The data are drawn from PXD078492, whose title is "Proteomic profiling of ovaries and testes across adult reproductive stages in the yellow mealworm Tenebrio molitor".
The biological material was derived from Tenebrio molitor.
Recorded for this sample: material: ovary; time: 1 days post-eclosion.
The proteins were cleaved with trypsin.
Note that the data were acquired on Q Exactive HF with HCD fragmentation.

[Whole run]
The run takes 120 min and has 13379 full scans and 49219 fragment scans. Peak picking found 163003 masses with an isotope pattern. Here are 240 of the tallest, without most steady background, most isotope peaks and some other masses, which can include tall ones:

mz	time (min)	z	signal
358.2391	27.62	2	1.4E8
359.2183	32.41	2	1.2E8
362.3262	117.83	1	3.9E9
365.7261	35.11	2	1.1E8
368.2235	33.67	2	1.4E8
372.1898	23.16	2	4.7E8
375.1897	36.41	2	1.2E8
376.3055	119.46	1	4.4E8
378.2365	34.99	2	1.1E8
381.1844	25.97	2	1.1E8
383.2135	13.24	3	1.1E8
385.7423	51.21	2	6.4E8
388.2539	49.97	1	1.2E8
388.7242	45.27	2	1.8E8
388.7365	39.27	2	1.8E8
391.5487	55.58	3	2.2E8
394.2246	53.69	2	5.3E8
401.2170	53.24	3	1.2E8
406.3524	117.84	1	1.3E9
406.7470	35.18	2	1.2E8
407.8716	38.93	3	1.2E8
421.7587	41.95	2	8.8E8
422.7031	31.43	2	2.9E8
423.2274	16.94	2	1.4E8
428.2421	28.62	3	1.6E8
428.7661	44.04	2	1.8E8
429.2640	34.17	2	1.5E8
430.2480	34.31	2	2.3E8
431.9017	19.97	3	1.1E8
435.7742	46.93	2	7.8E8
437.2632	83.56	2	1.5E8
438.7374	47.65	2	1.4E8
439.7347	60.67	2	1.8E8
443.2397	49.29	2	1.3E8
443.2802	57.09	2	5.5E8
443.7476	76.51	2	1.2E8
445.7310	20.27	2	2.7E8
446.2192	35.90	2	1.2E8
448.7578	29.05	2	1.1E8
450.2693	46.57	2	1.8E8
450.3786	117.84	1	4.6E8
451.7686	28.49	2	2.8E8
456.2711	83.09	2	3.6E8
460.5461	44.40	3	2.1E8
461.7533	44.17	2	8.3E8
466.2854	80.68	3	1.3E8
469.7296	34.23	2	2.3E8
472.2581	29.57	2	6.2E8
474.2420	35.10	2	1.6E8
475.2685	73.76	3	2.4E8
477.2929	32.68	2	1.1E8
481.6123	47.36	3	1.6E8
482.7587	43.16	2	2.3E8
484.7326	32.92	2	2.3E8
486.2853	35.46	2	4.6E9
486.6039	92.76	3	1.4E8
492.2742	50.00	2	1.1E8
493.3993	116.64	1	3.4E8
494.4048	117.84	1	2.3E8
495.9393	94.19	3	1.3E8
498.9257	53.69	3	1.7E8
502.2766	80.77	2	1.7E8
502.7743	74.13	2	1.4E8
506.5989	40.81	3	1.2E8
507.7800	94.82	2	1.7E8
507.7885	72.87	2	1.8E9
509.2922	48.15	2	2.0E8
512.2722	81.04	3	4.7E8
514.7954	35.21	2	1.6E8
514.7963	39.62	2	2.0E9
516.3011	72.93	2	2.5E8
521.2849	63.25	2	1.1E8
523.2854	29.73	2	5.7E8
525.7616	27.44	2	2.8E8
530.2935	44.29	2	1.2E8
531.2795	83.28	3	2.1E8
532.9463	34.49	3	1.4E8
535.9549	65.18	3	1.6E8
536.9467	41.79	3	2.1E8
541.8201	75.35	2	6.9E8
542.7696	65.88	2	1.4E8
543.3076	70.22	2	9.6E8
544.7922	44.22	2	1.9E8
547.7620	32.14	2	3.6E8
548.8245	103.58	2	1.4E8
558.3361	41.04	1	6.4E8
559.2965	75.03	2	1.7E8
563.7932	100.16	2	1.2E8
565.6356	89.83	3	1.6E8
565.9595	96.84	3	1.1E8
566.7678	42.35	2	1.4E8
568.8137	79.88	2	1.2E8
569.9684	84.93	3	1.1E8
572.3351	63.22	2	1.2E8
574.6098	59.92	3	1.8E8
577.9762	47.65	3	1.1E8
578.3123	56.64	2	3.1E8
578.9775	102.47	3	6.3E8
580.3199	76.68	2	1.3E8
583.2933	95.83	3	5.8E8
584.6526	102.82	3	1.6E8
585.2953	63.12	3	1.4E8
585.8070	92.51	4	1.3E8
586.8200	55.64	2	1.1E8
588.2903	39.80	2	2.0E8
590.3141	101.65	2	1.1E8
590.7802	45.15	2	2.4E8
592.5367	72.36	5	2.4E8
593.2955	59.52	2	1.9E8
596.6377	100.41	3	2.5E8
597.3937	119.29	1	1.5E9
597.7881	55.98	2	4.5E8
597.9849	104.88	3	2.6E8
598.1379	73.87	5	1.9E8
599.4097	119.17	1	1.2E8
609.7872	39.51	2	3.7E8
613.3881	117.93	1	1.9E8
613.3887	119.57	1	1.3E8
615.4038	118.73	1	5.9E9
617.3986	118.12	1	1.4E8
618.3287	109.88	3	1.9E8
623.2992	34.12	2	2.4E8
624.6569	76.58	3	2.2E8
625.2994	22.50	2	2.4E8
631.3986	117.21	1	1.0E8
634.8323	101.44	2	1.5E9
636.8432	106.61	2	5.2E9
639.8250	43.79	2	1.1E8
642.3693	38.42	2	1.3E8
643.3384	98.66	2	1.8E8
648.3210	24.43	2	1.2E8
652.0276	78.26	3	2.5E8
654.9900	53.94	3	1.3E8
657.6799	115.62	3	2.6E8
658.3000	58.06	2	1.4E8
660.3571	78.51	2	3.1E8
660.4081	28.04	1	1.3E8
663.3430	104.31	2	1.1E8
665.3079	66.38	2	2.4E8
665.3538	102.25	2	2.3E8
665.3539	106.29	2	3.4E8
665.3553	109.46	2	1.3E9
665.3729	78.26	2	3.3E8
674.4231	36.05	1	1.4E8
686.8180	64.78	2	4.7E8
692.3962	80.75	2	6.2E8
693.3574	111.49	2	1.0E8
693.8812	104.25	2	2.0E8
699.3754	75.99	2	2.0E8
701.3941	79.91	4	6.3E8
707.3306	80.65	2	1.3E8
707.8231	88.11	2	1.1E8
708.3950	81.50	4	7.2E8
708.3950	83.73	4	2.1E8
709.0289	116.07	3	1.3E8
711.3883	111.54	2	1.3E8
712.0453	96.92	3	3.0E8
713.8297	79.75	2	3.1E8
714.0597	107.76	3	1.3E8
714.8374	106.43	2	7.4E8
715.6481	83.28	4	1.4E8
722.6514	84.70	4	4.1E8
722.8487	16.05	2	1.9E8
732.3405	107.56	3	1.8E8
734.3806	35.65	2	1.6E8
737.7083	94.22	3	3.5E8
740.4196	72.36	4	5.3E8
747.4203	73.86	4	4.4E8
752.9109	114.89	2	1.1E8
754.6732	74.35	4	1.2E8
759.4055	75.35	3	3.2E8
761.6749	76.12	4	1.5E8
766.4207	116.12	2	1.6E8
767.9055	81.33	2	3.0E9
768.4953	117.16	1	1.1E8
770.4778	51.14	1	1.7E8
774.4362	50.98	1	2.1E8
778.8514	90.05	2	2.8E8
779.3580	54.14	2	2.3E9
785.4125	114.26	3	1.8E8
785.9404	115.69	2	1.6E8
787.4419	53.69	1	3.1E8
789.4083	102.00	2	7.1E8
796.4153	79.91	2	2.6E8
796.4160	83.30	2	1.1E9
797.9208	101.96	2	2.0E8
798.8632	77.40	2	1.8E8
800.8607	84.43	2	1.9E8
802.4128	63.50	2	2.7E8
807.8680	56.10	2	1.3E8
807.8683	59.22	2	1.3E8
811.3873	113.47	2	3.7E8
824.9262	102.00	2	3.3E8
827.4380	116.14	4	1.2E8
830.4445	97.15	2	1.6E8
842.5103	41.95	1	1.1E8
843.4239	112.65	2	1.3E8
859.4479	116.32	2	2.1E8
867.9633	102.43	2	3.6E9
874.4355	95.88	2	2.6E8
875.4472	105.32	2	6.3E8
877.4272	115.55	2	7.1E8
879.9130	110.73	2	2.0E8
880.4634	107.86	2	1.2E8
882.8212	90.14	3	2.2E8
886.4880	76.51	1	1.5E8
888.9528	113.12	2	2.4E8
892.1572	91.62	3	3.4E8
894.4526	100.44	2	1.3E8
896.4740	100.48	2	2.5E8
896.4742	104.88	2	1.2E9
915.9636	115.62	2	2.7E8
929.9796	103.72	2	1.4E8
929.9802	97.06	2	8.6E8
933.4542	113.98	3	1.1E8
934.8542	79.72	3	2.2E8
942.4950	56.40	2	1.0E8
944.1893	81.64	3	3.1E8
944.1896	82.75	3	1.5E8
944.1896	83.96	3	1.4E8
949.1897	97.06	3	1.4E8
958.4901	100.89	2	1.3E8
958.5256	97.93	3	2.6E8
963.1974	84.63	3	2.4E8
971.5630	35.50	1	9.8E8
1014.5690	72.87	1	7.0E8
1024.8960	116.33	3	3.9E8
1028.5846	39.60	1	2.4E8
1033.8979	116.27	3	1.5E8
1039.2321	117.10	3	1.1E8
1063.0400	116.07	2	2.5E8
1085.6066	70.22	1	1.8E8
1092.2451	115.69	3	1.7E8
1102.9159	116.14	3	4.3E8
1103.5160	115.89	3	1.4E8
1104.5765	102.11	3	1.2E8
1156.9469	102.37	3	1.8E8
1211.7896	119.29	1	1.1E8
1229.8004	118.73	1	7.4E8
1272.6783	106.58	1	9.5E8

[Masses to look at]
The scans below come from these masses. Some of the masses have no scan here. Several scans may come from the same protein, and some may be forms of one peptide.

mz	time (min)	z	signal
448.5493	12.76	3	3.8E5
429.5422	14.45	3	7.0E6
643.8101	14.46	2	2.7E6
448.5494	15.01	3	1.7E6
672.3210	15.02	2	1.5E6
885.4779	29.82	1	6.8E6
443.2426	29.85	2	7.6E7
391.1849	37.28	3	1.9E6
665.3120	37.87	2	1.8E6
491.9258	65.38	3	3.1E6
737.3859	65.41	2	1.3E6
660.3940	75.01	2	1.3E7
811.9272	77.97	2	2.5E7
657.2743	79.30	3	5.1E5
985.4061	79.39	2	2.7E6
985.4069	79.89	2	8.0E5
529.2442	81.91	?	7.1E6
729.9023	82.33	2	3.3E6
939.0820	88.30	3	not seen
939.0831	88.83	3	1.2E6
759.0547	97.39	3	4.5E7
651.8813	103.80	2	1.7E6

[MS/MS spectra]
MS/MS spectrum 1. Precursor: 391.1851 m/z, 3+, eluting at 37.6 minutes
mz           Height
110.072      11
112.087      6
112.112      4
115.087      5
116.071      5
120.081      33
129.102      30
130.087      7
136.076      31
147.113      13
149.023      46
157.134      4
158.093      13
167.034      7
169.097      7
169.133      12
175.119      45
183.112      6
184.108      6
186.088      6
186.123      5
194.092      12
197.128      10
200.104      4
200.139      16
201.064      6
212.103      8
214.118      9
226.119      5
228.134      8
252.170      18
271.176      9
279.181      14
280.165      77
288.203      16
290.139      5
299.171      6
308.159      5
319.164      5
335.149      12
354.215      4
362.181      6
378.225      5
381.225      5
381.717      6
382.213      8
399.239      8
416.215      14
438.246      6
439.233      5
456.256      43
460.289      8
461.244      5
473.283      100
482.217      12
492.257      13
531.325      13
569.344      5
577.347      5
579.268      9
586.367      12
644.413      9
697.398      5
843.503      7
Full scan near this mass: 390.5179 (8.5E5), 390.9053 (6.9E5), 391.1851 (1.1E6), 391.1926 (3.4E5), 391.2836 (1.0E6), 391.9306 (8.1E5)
What it could be:
- GKFEEPFC(cam)R with an M+2 precursor: 90%
Source protein: VWFC domain-containing protein (GEV33_003482, A0A8J6LE50)
Peak labels:
175.119  y1
335.149  y2
482.217  y3
579.268  y4
290.139  y4²⁺
186.123  b2
158.093  y1-NH3
169.097  b2-NH3
112.087  immonium R-NH3
120.081  immonium F

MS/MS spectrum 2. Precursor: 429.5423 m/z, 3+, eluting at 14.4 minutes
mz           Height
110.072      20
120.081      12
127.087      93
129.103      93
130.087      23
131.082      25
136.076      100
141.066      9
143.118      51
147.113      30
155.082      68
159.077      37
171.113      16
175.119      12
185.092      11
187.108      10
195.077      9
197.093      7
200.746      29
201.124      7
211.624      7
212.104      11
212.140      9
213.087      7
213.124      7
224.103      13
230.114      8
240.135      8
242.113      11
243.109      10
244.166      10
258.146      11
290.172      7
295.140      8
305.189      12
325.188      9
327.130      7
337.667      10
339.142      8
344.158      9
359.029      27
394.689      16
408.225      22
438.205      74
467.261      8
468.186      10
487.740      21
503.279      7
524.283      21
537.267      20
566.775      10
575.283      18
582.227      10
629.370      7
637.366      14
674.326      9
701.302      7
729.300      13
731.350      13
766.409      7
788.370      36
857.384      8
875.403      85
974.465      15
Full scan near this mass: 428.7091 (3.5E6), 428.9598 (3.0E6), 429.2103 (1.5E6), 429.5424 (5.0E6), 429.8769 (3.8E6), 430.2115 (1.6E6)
What it could be:
- GPSAVSGGHEGGFK: 99%
Source protein: Uncharacterized protein (GEV33_011196, A0A8J6HBY8)
Peak labels:
147.113  y1
408.225  y4
537.267  y5
674.326  y6
337.667  y6²⁺
731.350  y7
788.370  y8
394.689  y8²⁺
875.403  y9
438.205  y9²⁺
974.465  y10
487.740  y10²⁺
566.775  y12²⁺
155.082  b2
242.113  b3
129.103  y1-H2O
130.087  y1-NH3
857.384  y9-H2O
224.103  b3-H2O
295.140  b4-H2O
127.087  a2
131.082  int. SA-CO
141.066  int. SA-H2O
143.118  int. AV-CO
159.077  int. SA
171.113  int. AV
185.092  int. PS
187.108  int. VS
240.135  int. SAV-H2O
258.146  int. SAV
339.142  int. SGGH
110.072  immonium H
120.081  immonium F

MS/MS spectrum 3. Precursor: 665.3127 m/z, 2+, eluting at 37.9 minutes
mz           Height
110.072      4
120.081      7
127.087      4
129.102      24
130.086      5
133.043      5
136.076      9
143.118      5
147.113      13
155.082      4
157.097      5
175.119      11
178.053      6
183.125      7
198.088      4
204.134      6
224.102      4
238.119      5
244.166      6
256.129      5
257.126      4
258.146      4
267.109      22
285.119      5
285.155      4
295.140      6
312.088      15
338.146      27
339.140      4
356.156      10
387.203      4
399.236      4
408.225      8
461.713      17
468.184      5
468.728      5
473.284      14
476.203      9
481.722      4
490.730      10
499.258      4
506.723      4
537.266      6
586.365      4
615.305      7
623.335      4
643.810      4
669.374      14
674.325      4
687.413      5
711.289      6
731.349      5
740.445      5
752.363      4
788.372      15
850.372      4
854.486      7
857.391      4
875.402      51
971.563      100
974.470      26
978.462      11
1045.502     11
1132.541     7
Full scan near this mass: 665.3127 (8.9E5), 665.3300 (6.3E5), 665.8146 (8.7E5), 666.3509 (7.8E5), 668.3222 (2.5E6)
Relative to scan 2, the neutral mass is about 43.01 Da heavier. The peaks in common include scan 2's y1, y4, y5, y6, y7, y8, y9 and y10. Shifted by that mass: scan 2's b2 to 198.088, b3 to 285.119.
What it could be:
- (carb)-GPSAVSGGHEGGFK: 85%
Source protein: Uncharacterized protein (GEV33_011196, A0A8J6HBY8)
Peak labels:
147.113  y1
408.225  y4
537.266  y5
674.325  y6
731.349  y7
788.372  y8
875.402  y9
974.470  y10
1045.502  y11
1132.541  y12
615.305  y13²⁺
198.088  b2
285.119  b3
356.156  b4
461.713  b10²⁺
129.102  y1-H2O
130.086  y1-NH3
857.391  y9-H2O
267.109  b3-H2O
338.146  b4-H2O
257.126  a3
238.119  int. PSA-H2O
256.129  int. PSA
258.146  int. SAV
339.140  int. SGGH
110.072  immonium H
120.081  immonium F

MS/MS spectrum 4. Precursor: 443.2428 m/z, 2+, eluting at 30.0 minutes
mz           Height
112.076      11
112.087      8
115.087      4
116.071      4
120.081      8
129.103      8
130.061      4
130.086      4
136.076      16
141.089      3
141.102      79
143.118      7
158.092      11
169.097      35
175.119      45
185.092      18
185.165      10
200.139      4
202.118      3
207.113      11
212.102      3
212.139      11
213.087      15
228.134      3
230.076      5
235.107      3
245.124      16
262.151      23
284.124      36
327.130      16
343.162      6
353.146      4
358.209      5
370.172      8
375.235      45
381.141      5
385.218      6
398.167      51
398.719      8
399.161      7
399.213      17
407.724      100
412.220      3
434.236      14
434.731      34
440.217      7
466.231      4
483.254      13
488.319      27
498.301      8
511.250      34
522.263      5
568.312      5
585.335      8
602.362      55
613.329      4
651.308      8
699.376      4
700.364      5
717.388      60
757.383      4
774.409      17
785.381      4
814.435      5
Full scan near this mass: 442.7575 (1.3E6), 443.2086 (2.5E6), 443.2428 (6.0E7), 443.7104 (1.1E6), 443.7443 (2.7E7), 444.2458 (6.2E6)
What it could be:
- APNDLISR: 75%
Peak labels:
175.119  y1
262.151  y2
375.235  y3
488.319  y4
717.388  y6
814.435  y7
407.724  y7²⁺
169.097  b2
398.167  b4
511.250  b5
158.092  y1-NH3
245.124  y2-NH3
358.209  y3-NH3
585.335  y5-H2O
699.376  y6-H2O
700.364  y6-NH3
398.719  y7-H2O²⁺
399.213  y7-NH3²⁺
381.141  b4-NH3
141.102  a2
370.172  a4
483.254  a5
434.236  prec-H2O²⁺
434.731  prec-NH3²⁺
212.102  int. PN
230.076  int. ND
327.130  int. PND
343.162  int. NDL
440.217  int. PNDL
112.087  immonium R-NH3

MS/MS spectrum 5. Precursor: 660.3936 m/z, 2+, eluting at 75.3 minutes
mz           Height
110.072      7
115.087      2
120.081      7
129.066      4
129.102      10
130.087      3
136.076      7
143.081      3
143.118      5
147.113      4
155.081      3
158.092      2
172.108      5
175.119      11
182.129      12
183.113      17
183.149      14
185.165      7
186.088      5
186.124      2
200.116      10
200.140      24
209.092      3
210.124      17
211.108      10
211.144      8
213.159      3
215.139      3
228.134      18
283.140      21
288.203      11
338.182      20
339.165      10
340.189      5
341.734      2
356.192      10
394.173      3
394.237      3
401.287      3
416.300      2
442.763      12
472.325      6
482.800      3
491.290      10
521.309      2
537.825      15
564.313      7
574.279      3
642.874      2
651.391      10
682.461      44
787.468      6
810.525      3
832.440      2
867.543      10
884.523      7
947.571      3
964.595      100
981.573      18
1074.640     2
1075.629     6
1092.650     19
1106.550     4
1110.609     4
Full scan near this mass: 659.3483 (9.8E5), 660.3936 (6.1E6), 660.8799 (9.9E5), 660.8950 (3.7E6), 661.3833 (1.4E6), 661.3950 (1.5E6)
What it could be:
- QVQPGQPIAILR: 99%
Source protein: Uncharacterized protein (GEV33_012709, A0A8J6H999)
Peak labels:
175.119  y1
288.203  y2
401.287  y3
472.325  y4
682.461  y6
341.734  y6²⁺
810.525  y7
867.543  y8
964.595  y9
482.800  y9²⁺
1092.650  y10
228.134  b2
356.192  b3
158.092  y1-NH3
947.571  y9-NH3
1075.629  y10-NH3
210.124  b2-H2O
211.108  b2-NH3
338.182  b3-H2O
339.165  b3-NH3
200.140  a2
651.391  prec-H2O²⁺
155.081  int. PG
183.149  int. PI-CO
186.088  int. GQ
211.144  int. PI
283.140  int. QPG
564.313  int. PGQPIA

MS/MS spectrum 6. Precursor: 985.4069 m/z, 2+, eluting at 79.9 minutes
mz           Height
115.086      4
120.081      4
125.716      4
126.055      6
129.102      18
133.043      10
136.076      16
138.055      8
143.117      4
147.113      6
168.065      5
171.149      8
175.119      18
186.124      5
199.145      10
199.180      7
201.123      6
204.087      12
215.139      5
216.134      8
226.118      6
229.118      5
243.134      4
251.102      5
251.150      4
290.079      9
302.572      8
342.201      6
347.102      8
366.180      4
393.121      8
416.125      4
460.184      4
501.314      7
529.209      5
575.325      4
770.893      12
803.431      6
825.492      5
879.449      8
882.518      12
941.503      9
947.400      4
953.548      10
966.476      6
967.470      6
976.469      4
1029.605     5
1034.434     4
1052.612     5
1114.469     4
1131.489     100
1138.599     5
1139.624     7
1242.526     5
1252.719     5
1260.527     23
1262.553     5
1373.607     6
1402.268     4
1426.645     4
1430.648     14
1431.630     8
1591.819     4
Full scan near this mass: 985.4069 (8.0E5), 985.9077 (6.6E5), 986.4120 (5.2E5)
What it could be:
- YSC(cam)EGLEPSSTNC(cam)YFR: 99%
Source protein: VWFC domain-containing protein (GEV33_003482, A0A8J6LE50)
Peak labels:
175.119  y1
947.400  y7
1034.434  y8
1131.489  y9
1260.527  y10
1373.607  y11
1430.648  y12
251.102  b2
1114.469  y9-NH3
1242.526  y10-H2O
393.121  b3-H2O
347.102  int. C(cam)EG
460.184  int. C(cam)EGL
120.081  immonium F
133.043  immonium C(cam)
136.076  immonium Y

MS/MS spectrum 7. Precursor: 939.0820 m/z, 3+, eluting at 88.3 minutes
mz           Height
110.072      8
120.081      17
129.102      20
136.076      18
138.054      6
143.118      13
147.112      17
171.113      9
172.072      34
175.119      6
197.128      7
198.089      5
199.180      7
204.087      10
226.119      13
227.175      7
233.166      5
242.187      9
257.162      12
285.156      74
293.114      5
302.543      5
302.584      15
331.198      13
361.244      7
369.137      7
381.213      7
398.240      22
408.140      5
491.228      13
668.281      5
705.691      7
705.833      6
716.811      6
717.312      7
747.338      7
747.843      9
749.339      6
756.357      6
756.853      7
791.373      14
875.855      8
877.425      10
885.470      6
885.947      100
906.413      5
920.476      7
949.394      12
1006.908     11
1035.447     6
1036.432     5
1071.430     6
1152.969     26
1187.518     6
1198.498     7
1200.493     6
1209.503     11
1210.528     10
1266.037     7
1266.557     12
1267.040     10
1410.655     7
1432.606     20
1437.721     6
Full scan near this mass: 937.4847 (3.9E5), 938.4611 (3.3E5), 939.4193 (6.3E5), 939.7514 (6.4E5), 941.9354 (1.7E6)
What it could be:
- NGILIYEDFGC(cam)TPHYEDGKDC(cam)PSK: 99%
Source protein: VWFC domain-containing protein (GEV33_003482, A0A8J6LE50)
Peak labels:
147.112  y1
331.198  y3
491.228  y4
791.373  y7
1035.447  y9
1198.498  y10
668.281  y11²⁺
1432.606  y12
716.811  y12²⁺
875.855  y15²⁺
949.394  y16²⁺
1006.908  y17²⁺
1071.430  y18²⁺
1152.969  y19²⁺
1209.503  y20²⁺
1266.037  y21²⁺
172.072  b2
285.156  b3
398.240  b4
129.102  y1-H2O
717.312  y6-NH3
1200.493  y20-H2O²⁺
381.213  b4-NH3
257.162  a3
143.118  int. GI-CO
171.113  int. GI
199.180  int. IL-CO
227.175  int. IL
293.114  int. YE
408.140  int. YED
110.072  immonium H
120.081  immonium F
136.076  immonium Y

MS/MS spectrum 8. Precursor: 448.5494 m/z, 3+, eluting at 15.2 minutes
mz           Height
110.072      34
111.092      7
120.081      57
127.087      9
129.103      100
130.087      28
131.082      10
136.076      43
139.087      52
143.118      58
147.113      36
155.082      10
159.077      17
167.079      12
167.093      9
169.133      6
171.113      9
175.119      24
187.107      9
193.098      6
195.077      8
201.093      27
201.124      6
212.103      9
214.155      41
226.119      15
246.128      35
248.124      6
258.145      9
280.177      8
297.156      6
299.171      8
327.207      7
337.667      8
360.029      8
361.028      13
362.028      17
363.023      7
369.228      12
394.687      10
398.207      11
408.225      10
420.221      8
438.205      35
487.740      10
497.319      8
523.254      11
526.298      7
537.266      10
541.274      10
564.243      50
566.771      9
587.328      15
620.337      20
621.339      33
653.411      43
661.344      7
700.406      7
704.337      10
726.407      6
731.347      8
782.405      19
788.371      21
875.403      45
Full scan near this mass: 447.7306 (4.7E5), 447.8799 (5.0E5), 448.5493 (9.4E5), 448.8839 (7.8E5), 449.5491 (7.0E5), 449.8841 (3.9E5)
What it could be: unassigned

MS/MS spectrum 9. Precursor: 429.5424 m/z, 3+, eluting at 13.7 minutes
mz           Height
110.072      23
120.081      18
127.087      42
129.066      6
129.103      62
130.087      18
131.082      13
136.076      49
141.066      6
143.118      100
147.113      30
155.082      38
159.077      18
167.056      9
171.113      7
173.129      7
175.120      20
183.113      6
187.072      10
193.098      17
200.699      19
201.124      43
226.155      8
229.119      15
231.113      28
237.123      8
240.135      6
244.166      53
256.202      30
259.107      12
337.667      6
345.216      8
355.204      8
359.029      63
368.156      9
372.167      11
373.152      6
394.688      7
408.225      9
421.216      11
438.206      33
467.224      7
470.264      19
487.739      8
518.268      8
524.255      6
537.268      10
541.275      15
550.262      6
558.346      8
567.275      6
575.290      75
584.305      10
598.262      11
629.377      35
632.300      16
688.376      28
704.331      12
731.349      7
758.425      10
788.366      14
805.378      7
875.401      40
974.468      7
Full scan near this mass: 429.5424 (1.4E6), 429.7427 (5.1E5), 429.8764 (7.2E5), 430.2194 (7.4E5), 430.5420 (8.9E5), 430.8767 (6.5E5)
Same precursor as scan 2. The peaks in common include scan 2's y6²⁺, y7, y8, y8²⁺, y9, y9²⁺, y10 and y10²⁺.
What it could be:
- GPSAVSGGHEGGFK: 99%
Source protein: Uncharacterized protein (GEV33_011196, A0A8J6HBY8)
Peak labels:
147.113  y1
408.225  y4
537.268  y5
337.667  y6²⁺
731.349  y7
788.366  y8
394.688  y8²⁺
875.401  y9
438.206  y9²⁺
974.468  y10
487.739  y10²⁺
155.082  b2
129.103  y1-H2O
130.087  y1-NH3
127.087  a2
110.072  immonium H
120.081  immonium F

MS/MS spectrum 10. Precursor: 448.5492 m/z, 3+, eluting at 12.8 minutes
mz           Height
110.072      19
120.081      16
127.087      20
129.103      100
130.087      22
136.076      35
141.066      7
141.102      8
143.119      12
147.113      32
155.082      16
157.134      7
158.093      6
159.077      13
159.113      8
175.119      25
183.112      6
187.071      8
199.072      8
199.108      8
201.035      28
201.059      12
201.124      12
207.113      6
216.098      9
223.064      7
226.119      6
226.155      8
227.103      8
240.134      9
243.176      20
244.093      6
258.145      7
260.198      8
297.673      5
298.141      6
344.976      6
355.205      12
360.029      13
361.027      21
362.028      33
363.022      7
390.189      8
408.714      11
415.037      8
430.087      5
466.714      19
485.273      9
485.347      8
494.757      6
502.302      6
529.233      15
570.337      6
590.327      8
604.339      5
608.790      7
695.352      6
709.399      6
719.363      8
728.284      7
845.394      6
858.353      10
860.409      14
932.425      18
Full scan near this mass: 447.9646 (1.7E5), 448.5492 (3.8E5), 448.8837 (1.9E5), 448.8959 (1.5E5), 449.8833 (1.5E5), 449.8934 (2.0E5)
What it could be:
- GPSAVSGGH(cam)EGGFK: 25%
- GPSAVSGGHE(cam)GGFK: 10%
Localization is not certain.
Source protein: Uncharacterized protein (GEV33_011196, A0A8J6HBY8), if the peptide is right
Peak labels under the best match:
147.113  y1
845.394  y8
932.425  y9
466.714  y9²⁺
155.082  b2
129.103  y1-H2O
130.087  y1-NH3
127.087  a2
240.134  int. SAV-H2O
244.093  int. EGG
258.145  int. SAV
110.072  immonium H
120.081  immonium F

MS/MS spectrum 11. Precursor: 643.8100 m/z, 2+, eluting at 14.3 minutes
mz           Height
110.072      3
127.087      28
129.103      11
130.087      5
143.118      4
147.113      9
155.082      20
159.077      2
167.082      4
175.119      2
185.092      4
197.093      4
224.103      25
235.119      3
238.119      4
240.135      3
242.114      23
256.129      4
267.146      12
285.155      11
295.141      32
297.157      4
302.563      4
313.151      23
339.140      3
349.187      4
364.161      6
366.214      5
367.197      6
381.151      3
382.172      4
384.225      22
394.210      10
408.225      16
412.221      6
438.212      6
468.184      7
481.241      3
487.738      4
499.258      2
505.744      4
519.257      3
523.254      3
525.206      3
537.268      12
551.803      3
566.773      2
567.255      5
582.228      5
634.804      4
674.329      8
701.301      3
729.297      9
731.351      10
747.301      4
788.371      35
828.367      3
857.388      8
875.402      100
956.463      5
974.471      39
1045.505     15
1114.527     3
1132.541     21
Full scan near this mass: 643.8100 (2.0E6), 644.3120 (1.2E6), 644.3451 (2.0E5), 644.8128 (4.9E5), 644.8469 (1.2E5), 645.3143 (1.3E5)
The same neutral mass as scan 9, in a different charge state. Shared peaks include that scan's y1, y4, y5, y7, y8, y9, y10 and y10²⁺.
What it could be:
- GPSAVSGGHEGGFK: 99%
Source protein: Uncharacterized protein (GEV33_011196, A0A8J6HBY8)
Peak labels:
147.113  y1
408.225  y4
537.268  y5
674.329  y6
731.351  y7
788.371  y8
875.402  y9
974.471  y10
487.738  y10²⁺
1045.505  y11
523.254  y11²⁺
1132.541  y12
566.773  y12²⁺
155.082  b2
242.114  b3
313.151  b4
412.221  b5
129.103  y1-H2O
130.087  y1-NH3
519.257  y5-H2O
857.388  y9-H2O
956.463  y10-H2O
1114.527  y12-H2O
224.103  b3-H2O
295.141  b4-H2O
394.210  b5-H2O
481.241  b6-H2O
127.087  a2
285.155  a4
384.225  a5
634.804  prec-H2O²⁺
159.077  int. SA
167.082  int. PS-H2O
185.092  int. PS
238.119  int. PSA-H2O
256.129  int. PSA
339.140  int. SGGH
381.151  int. GGHE
110.072  immonium H

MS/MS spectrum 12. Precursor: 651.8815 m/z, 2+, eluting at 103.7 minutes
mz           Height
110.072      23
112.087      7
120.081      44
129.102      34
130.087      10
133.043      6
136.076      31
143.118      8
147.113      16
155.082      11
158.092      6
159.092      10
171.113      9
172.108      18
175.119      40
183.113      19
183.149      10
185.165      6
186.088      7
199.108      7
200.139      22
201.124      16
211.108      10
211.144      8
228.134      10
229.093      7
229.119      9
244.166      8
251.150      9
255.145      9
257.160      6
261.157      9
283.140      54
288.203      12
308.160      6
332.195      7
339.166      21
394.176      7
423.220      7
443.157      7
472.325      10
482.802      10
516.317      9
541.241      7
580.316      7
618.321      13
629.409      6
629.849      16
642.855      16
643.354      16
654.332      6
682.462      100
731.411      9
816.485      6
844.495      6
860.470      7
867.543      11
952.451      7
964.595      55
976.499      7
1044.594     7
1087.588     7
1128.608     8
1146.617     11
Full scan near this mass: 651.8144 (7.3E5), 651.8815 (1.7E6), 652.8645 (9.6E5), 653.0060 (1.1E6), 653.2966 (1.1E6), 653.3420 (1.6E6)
Compared with scan 5, this peptide measures about 17.02 Da lighter. The peaks in common include scan 5's y1, y2, y4, y6, y8, y9 and y9²⁺. Moved by the same mass: that scan's b2 to 211.108, b3 to 339.166.
What it could be:
- (pyro)-QVQPGQPIAILR: 99%
Source protein: Uncharacterized protein (GEV33_012709, A0A8J6H999)
Peak labels:
175.119  y1
288.203  y2
472.325  y4
682.462  y6
867.543  y8
964.595  y9
482.802  y9²⁺
211.108  b2
339.166  b3
158.092  y1-NH3
183.113  a2
283.140  int. QPG
112.087  immonium R-NH3

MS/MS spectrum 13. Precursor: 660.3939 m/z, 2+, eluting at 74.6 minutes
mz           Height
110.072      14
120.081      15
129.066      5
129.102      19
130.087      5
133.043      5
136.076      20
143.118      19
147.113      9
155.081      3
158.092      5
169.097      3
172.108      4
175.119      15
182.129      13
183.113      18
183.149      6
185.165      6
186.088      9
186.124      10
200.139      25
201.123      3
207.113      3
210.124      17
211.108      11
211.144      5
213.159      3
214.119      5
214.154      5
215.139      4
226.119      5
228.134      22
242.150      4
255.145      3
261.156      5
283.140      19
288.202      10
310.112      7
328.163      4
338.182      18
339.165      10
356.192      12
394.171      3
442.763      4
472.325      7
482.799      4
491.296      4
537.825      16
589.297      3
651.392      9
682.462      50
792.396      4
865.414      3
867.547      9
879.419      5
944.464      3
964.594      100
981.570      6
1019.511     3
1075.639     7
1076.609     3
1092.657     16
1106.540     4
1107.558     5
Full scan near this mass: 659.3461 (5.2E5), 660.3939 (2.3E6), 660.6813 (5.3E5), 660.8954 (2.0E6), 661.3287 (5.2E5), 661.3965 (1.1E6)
Same precursor as scan 5. The peaks in common include that scan's y1, y2, y4, y6, y8, y9, y9²⁺ and y10.
What it could be:
- QVQPGQPIAILR: 99%
Source protein: Uncharacterized protein (GEV33_012709, A0A8J6H999)
Peak labels:
175.119  y1
288.202  y2
472.325  y4
682.462  y6
867.547  y8
964.594  y9
482.799  y9²⁺
1092.657  y10
228.134  b2
356.192  b3
158.092  y1-NH3
1075.639  y10-NH3
210.124  b2-H2O
211.108  b2-NH3
338.182  b3-H2O
339.165  b3-NH3
200.139  a2
651.392  prec-H2O²⁺
155.081  int. PG
183.149  int. PI-CO
186.088  int. GQ
211.144  int. PI
226.119  int. QP
283.140  int. QPG

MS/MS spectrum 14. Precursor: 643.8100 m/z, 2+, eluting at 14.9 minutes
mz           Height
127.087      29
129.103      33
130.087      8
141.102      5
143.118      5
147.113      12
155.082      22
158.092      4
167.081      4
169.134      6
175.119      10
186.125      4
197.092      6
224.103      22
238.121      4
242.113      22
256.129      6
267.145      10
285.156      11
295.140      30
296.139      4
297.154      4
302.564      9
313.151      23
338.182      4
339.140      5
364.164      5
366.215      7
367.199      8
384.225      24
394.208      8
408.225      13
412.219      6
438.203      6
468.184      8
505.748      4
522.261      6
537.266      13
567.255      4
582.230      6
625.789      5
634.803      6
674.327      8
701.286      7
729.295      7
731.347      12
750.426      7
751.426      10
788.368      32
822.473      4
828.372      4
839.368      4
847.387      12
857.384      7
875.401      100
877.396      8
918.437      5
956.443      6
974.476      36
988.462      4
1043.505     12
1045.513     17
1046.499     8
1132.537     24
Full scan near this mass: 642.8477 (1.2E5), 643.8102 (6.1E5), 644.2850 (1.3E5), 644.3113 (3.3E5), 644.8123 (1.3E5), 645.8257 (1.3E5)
The same precursor as scan 11. Recurring here: scan 11's y5, y6, y7, y8, y9, y10, y11 and y12.
What it could be:
- GPSAVSGGHEGGFK: 99%
Source protein: Uncharacterized protein (GEV33_011196, A0A8J6HBY8)
Peak labels:
147.113  y1
408.225  y4
537.266  y5
674.327  y6
731.347  y7
788.368  y8
875.401  y9
438.203  y9²⁺
974.476  y10
1045.513  y11
1132.537  y12
155.082  b2
242.113  b3
313.151  b4
412.219  b5
129.103  y1-H2O
130.087  y1-NH3
857.384  y9-H2O
224.103  b3-H2O
295.140  b4-H2O
394.208  b5-H2O
127.087  a2
285.156  a4
384.225  a5
634.803  prec-H2O²⁺
256.129  int. PSA
339.140  int. SGGH

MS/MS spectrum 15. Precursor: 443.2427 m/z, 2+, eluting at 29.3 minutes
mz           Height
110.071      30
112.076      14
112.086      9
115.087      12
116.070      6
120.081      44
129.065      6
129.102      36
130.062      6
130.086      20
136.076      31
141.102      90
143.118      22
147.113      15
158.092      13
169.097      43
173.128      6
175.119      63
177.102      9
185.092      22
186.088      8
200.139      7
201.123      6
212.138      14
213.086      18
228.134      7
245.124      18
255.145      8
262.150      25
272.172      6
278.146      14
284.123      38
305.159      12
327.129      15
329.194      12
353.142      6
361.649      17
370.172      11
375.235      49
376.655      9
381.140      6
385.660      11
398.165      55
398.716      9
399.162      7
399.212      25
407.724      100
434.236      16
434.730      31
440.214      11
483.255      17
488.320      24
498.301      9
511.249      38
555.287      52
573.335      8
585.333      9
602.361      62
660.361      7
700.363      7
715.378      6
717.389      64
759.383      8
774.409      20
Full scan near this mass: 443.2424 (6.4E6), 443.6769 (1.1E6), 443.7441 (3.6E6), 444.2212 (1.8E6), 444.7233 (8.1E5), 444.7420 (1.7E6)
What it could be:
- ANPDLISR: 99%
Source protein: Uncharacterized protein (GEV33_008087, A0A8J6LAF7)
Peak labels:
175.119  y1
262.150  y2
375.235  y3
488.320  y4
407.724  y7²⁺
186.088  b2
398.165  b4
511.249  b5
245.124  y2-NH3
585.333  y5-H2O
398.716  y7-H2O²⁺
399.212  y7-NH3²⁺
381.140  b4-NH3
158.092  a2
255.145  a3
370.172  a4
483.255  a5
434.236  prec-H2O²⁺
434.730  prec-NH3²⁺
327.129  int. NPD
440.214  int. NPDL
112.086  immonium R-NH3

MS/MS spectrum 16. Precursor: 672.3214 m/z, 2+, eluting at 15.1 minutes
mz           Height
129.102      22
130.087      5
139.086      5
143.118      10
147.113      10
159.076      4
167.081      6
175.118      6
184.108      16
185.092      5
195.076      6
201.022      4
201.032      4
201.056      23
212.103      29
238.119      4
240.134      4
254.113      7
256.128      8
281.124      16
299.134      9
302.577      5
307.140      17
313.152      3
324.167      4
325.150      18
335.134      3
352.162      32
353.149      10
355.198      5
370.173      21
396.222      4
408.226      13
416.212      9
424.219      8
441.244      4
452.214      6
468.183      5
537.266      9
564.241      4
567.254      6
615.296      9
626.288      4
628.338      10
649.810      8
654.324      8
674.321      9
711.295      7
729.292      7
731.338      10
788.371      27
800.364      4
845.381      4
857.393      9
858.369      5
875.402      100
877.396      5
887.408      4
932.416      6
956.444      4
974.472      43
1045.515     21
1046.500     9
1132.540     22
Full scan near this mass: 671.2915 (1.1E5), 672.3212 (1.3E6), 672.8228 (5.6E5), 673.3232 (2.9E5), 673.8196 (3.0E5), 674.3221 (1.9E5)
Compared with scan 11, the neutral mass is about 57.02 Da heavier. Shared peaks include scan 11's y5, y6, y7, y8, y9, y10, y11 and y12. Shifted by that mass: that scan's b2 to 212.103, b3 to 299.134, b4 to 370.173.
What it could be:
- (cam)-GPSAVSGGHEGGFK: 70%
Source protein: Uncharacterized protein (GEV33_011196, A0A8J6HBY8), if the peptide is right
Peak labels:
147.113  y1
408.226  y4
537.266  y5
674.321  y6
731.338  y7
788.371  y8
875.402  y9
974.472  y10
1045.515  y11
1132.540  y12
615.296  y13²⁺
212.103  b2
299.134  b3
370.173  b4
129.102  y1-H2O
130.087  y1-NH3
857.393  y9-H2O
858.369  y9-NH3
956.444  y10-H2O
281.124  b3-H2O
352.162  b4-H2O
184.108  a2
159.076  int. SA
167.081  int. PS-H2O
185.092  int. PS
238.119  int. PSA-H2O
256.128  int. PSA
355.198  int. PSAV

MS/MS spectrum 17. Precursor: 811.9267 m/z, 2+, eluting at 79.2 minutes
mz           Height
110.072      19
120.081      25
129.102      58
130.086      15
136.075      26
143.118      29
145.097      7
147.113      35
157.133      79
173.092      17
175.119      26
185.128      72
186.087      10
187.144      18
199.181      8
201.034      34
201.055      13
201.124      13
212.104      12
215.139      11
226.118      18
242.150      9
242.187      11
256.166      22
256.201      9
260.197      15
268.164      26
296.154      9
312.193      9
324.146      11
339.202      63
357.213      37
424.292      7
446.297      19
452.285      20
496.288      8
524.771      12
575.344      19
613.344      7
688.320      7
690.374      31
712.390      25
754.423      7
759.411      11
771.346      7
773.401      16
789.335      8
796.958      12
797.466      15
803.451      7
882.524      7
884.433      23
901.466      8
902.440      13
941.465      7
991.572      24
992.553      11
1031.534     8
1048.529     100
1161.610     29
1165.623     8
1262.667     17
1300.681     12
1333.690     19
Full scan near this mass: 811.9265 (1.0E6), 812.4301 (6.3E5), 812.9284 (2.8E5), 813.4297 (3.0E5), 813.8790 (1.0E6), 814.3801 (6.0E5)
What it could be: unidentified

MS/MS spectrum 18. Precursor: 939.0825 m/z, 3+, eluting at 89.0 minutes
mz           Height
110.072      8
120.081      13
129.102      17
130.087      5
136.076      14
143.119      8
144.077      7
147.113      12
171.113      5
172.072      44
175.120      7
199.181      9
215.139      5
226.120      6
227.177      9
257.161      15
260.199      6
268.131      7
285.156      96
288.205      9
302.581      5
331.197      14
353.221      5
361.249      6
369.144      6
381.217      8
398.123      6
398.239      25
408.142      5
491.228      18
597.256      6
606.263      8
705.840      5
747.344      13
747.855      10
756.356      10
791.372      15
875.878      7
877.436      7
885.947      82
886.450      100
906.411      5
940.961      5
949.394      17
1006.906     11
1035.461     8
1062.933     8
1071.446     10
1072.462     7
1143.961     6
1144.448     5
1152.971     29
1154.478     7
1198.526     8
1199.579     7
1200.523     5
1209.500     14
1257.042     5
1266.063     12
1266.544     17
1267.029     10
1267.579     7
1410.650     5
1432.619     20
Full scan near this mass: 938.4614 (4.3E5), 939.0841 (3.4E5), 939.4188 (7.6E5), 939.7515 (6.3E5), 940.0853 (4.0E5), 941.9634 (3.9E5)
Same precursor as scan 7. Recurring here: scan 7's y9, y12, y16²⁺, y17²⁺, y18²⁺, y19²⁺, y20²⁺ and y21²⁺.
What it could be:
- NGILIYEDFGC(cam)TPHYEDGKDC(cam)PSK: 99%
Source protein: VWFC domain-containing protein (GEV33_003482, A0A8J6LE50)
Peak labels:
147.113  y1
331.197  y3
491.228  y4
606.263  y5
791.372  y7
906.411  y8
1035.461  y9
1198.526  y10
1432.619  y12
875.878  y15²⁺
949.394  y16²⁺
1006.906  y17²⁺
1071.446  y18²⁺
1152.971  y19²⁺
1209.500  y20²⁺
1266.063  y21²⁺
172.072  b2
285.156  b3
398.239  b4
129.102  y1-H2O
130.087  y1-NH3
1062.933  y18-NH3²⁺
1143.961  y19-H2O²⁺
1144.448  y19-NH3²⁺
1200.523  y20-H2O²⁺
1257.042  y21-H2O²⁺
268.131  b3-NH3
381.217  b4-NH3
1154.478  b20-NH3²⁺
144.077  a2
257.161  a3
143.119  int. GI-CO
171.113  int. GI
199.181  int. IL-CO
227.177  int. IL
408.142  int. YED
110.072  immonium H
120.081  immonium F
136.076  immonium Y

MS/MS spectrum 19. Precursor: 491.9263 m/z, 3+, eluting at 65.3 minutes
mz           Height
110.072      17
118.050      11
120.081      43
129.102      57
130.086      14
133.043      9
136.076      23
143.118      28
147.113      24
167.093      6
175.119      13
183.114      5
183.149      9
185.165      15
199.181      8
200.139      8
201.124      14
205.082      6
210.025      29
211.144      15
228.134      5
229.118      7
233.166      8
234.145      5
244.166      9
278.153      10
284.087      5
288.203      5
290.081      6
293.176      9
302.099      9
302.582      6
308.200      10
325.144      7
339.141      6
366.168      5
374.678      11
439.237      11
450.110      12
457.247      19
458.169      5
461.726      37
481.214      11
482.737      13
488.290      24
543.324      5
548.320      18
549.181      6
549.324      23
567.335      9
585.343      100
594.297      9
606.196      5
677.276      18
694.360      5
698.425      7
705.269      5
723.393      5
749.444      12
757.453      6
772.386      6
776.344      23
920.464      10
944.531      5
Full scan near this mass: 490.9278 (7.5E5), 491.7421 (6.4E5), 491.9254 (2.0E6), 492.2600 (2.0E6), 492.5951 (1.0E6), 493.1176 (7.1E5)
What it could be:
- VKC(cam)EC(cam)VIPPLMK: 99%
Source protein: VWFC domain-containing protein (GEV33_003482, A0A8J6LE50)
Peak labels:
147.113  y1
278.153  y2
488.290  y4
585.343  y5
293.176  y5²⁺
698.425  y6
677.276  b5
339.141  b5²⁺
776.344  b6
129.102  y1-H2O
130.086  y1-NH3
211.144  b2-NH3
308.200  int. IPP
439.237  int. PPLM
450.110  int. C(cam)EC(cam)
549.181  int. C(cam)EC(cam)V
133.043  immonium C(cam)

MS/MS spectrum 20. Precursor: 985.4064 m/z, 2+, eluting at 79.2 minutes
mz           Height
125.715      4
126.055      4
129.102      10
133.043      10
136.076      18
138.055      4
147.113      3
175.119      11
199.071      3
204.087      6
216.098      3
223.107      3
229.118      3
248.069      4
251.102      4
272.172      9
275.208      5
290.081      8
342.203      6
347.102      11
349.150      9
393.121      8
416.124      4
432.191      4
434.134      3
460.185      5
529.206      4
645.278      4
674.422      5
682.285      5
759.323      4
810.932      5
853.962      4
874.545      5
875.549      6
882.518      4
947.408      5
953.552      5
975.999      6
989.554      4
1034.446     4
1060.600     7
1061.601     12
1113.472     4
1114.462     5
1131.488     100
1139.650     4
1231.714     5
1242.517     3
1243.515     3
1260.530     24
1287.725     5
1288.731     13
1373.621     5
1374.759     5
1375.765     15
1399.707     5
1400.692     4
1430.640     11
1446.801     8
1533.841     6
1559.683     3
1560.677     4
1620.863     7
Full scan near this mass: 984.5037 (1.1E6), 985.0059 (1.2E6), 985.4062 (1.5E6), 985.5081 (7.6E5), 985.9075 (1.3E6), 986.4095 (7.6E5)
The same precursor as scan 6. The peaks in common include that scan's b2, y1, y7, y8, y9, y10, y11 and y12.
What it could be:
- YSC(cam)EGLEPSSTNC(cam)YFR: 99%
Source protein: VWFC domain-containing protein (GEV33_003482, A0A8J6LE50)
Peak labels:
175.119  y1
645.278  y4
759.323  y5
947.408  y7
1034.446  y8
1131.488  y9
1260.530  y10
1373.621  y11
1430.640  y12
1559.683  y13
251.102  b2
1113.472  y9-H2O
1114.462  y9-NH3
1242.517  y10-H2O
1243.515  y10-NH3
393.121  b3-H2O
223.107  a2
216.098  int. TN
248.069  int. SC(cam)
290.081  int. C(cam)E
347.102  int. C(cam)EG
434.134  int. SC(cam)EG
460.185  int. C(cam)EGL
133.043  immonium C(cam)
136.076  immonium Y
1560.677  y13 iso1
Apparently also in the isolation window: YGQSSASGGIADSITNALKK, charge 2, m/z 984.51; its peaks: y1 147.113, y2 275.208, b3 349.150, y6 674.422, y10 1060.600, y13 1287.725, y14 1374.759

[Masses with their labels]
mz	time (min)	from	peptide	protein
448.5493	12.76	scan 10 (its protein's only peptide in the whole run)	GPSAVSGGH(cam)EGGFK (only a guess)	Uncharacterized protein (A0A8J6HBY8), if the peptide is right (rests on one peptide)
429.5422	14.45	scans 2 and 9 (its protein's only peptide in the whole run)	GPSAVSGGHEGGFK	Uncharacterized protein (A0A8J6HBY8) (rests on one peptide)
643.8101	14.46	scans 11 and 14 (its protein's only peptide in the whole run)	GPSAVSGGHEGGFK	Uncharacterized protein (A0A8J6HBY8) (rests on one peptide)
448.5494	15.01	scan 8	not assigned	-
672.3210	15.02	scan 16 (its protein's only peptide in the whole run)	(cam)-GPSAVSGGHEGGFK (uncertain)	Uncharacterized protein (A0A8J6HBY8), if the peptide is right (rests on one peptide)
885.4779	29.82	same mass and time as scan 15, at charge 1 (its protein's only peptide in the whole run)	ANPDLISR	Uncharacterized protein (A0A8J6LAF7) (rests on one peptide)
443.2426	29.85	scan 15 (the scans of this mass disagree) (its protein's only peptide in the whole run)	ANPDLISR	Uncharacterized protein (A0A8J6LAF7) (rests on one peptide)
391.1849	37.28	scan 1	GKFEEPFC(cam)R with an M+2 precursor	VWFC domain-containing protein (A0A8J6LE50)
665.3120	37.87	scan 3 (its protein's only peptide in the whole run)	(carb)-GPSAVSGGHEGGFK	Uncharacterized protein (A0A8J6HBY8) (rests on one peptide)
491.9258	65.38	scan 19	VKC(cam)EC(cam)VIPPLMK	VWFC domain-containing protein (A0A8J6LE50)
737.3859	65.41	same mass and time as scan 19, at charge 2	VKC(cam)EC(cam)VIPPLMK	VWFC domain-containing protein (A0A8J6LE50)
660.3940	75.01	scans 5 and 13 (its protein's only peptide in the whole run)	QVQPGQPIAILR	Uncharacterized protein (A0A8J6H999) (rests on one peptide)
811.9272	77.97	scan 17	not assigned	-
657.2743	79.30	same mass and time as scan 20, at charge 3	YSC(cam)EGLEPSSTNC(cam)YFR	VWFC domain-containing protein (A0A8J6LE50)
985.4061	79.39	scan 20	YSC(cam)EGLEPSSTNC(cam)YFR	VWFC domain-containing protein (A0A8J6LE50)
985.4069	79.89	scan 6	YSC(cam)EGLEPSSTNC(cam)YFR	VWFC domain-containing protein (A0A8J6LE50)
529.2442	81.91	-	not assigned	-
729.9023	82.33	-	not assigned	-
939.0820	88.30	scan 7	NGILIYEDFGC(cam)TPHYEDGKDC(cam)PSK	VWFC domain-containing protein (A0A8J6LE50)
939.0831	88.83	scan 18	NGILIYEDFGC(cam)TPHYEDGKDC(cam)PSK	VWFC domain-containing protein (A0A8J6LE50)
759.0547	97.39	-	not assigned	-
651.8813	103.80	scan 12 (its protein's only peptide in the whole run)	(pyro)-QVQPGQPIAILR	Uncharacterized protein (A0A8J6H999) (rests on one peptide)

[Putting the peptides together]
- Scans 1, 6, 7, 18, 19 and 20: 4 peptides of VWFC domain-containing protein (GEV33_003482, A0A8J6LE50). These scans cover residues 24-63, 120-128 and 213-224 of its 228 residues.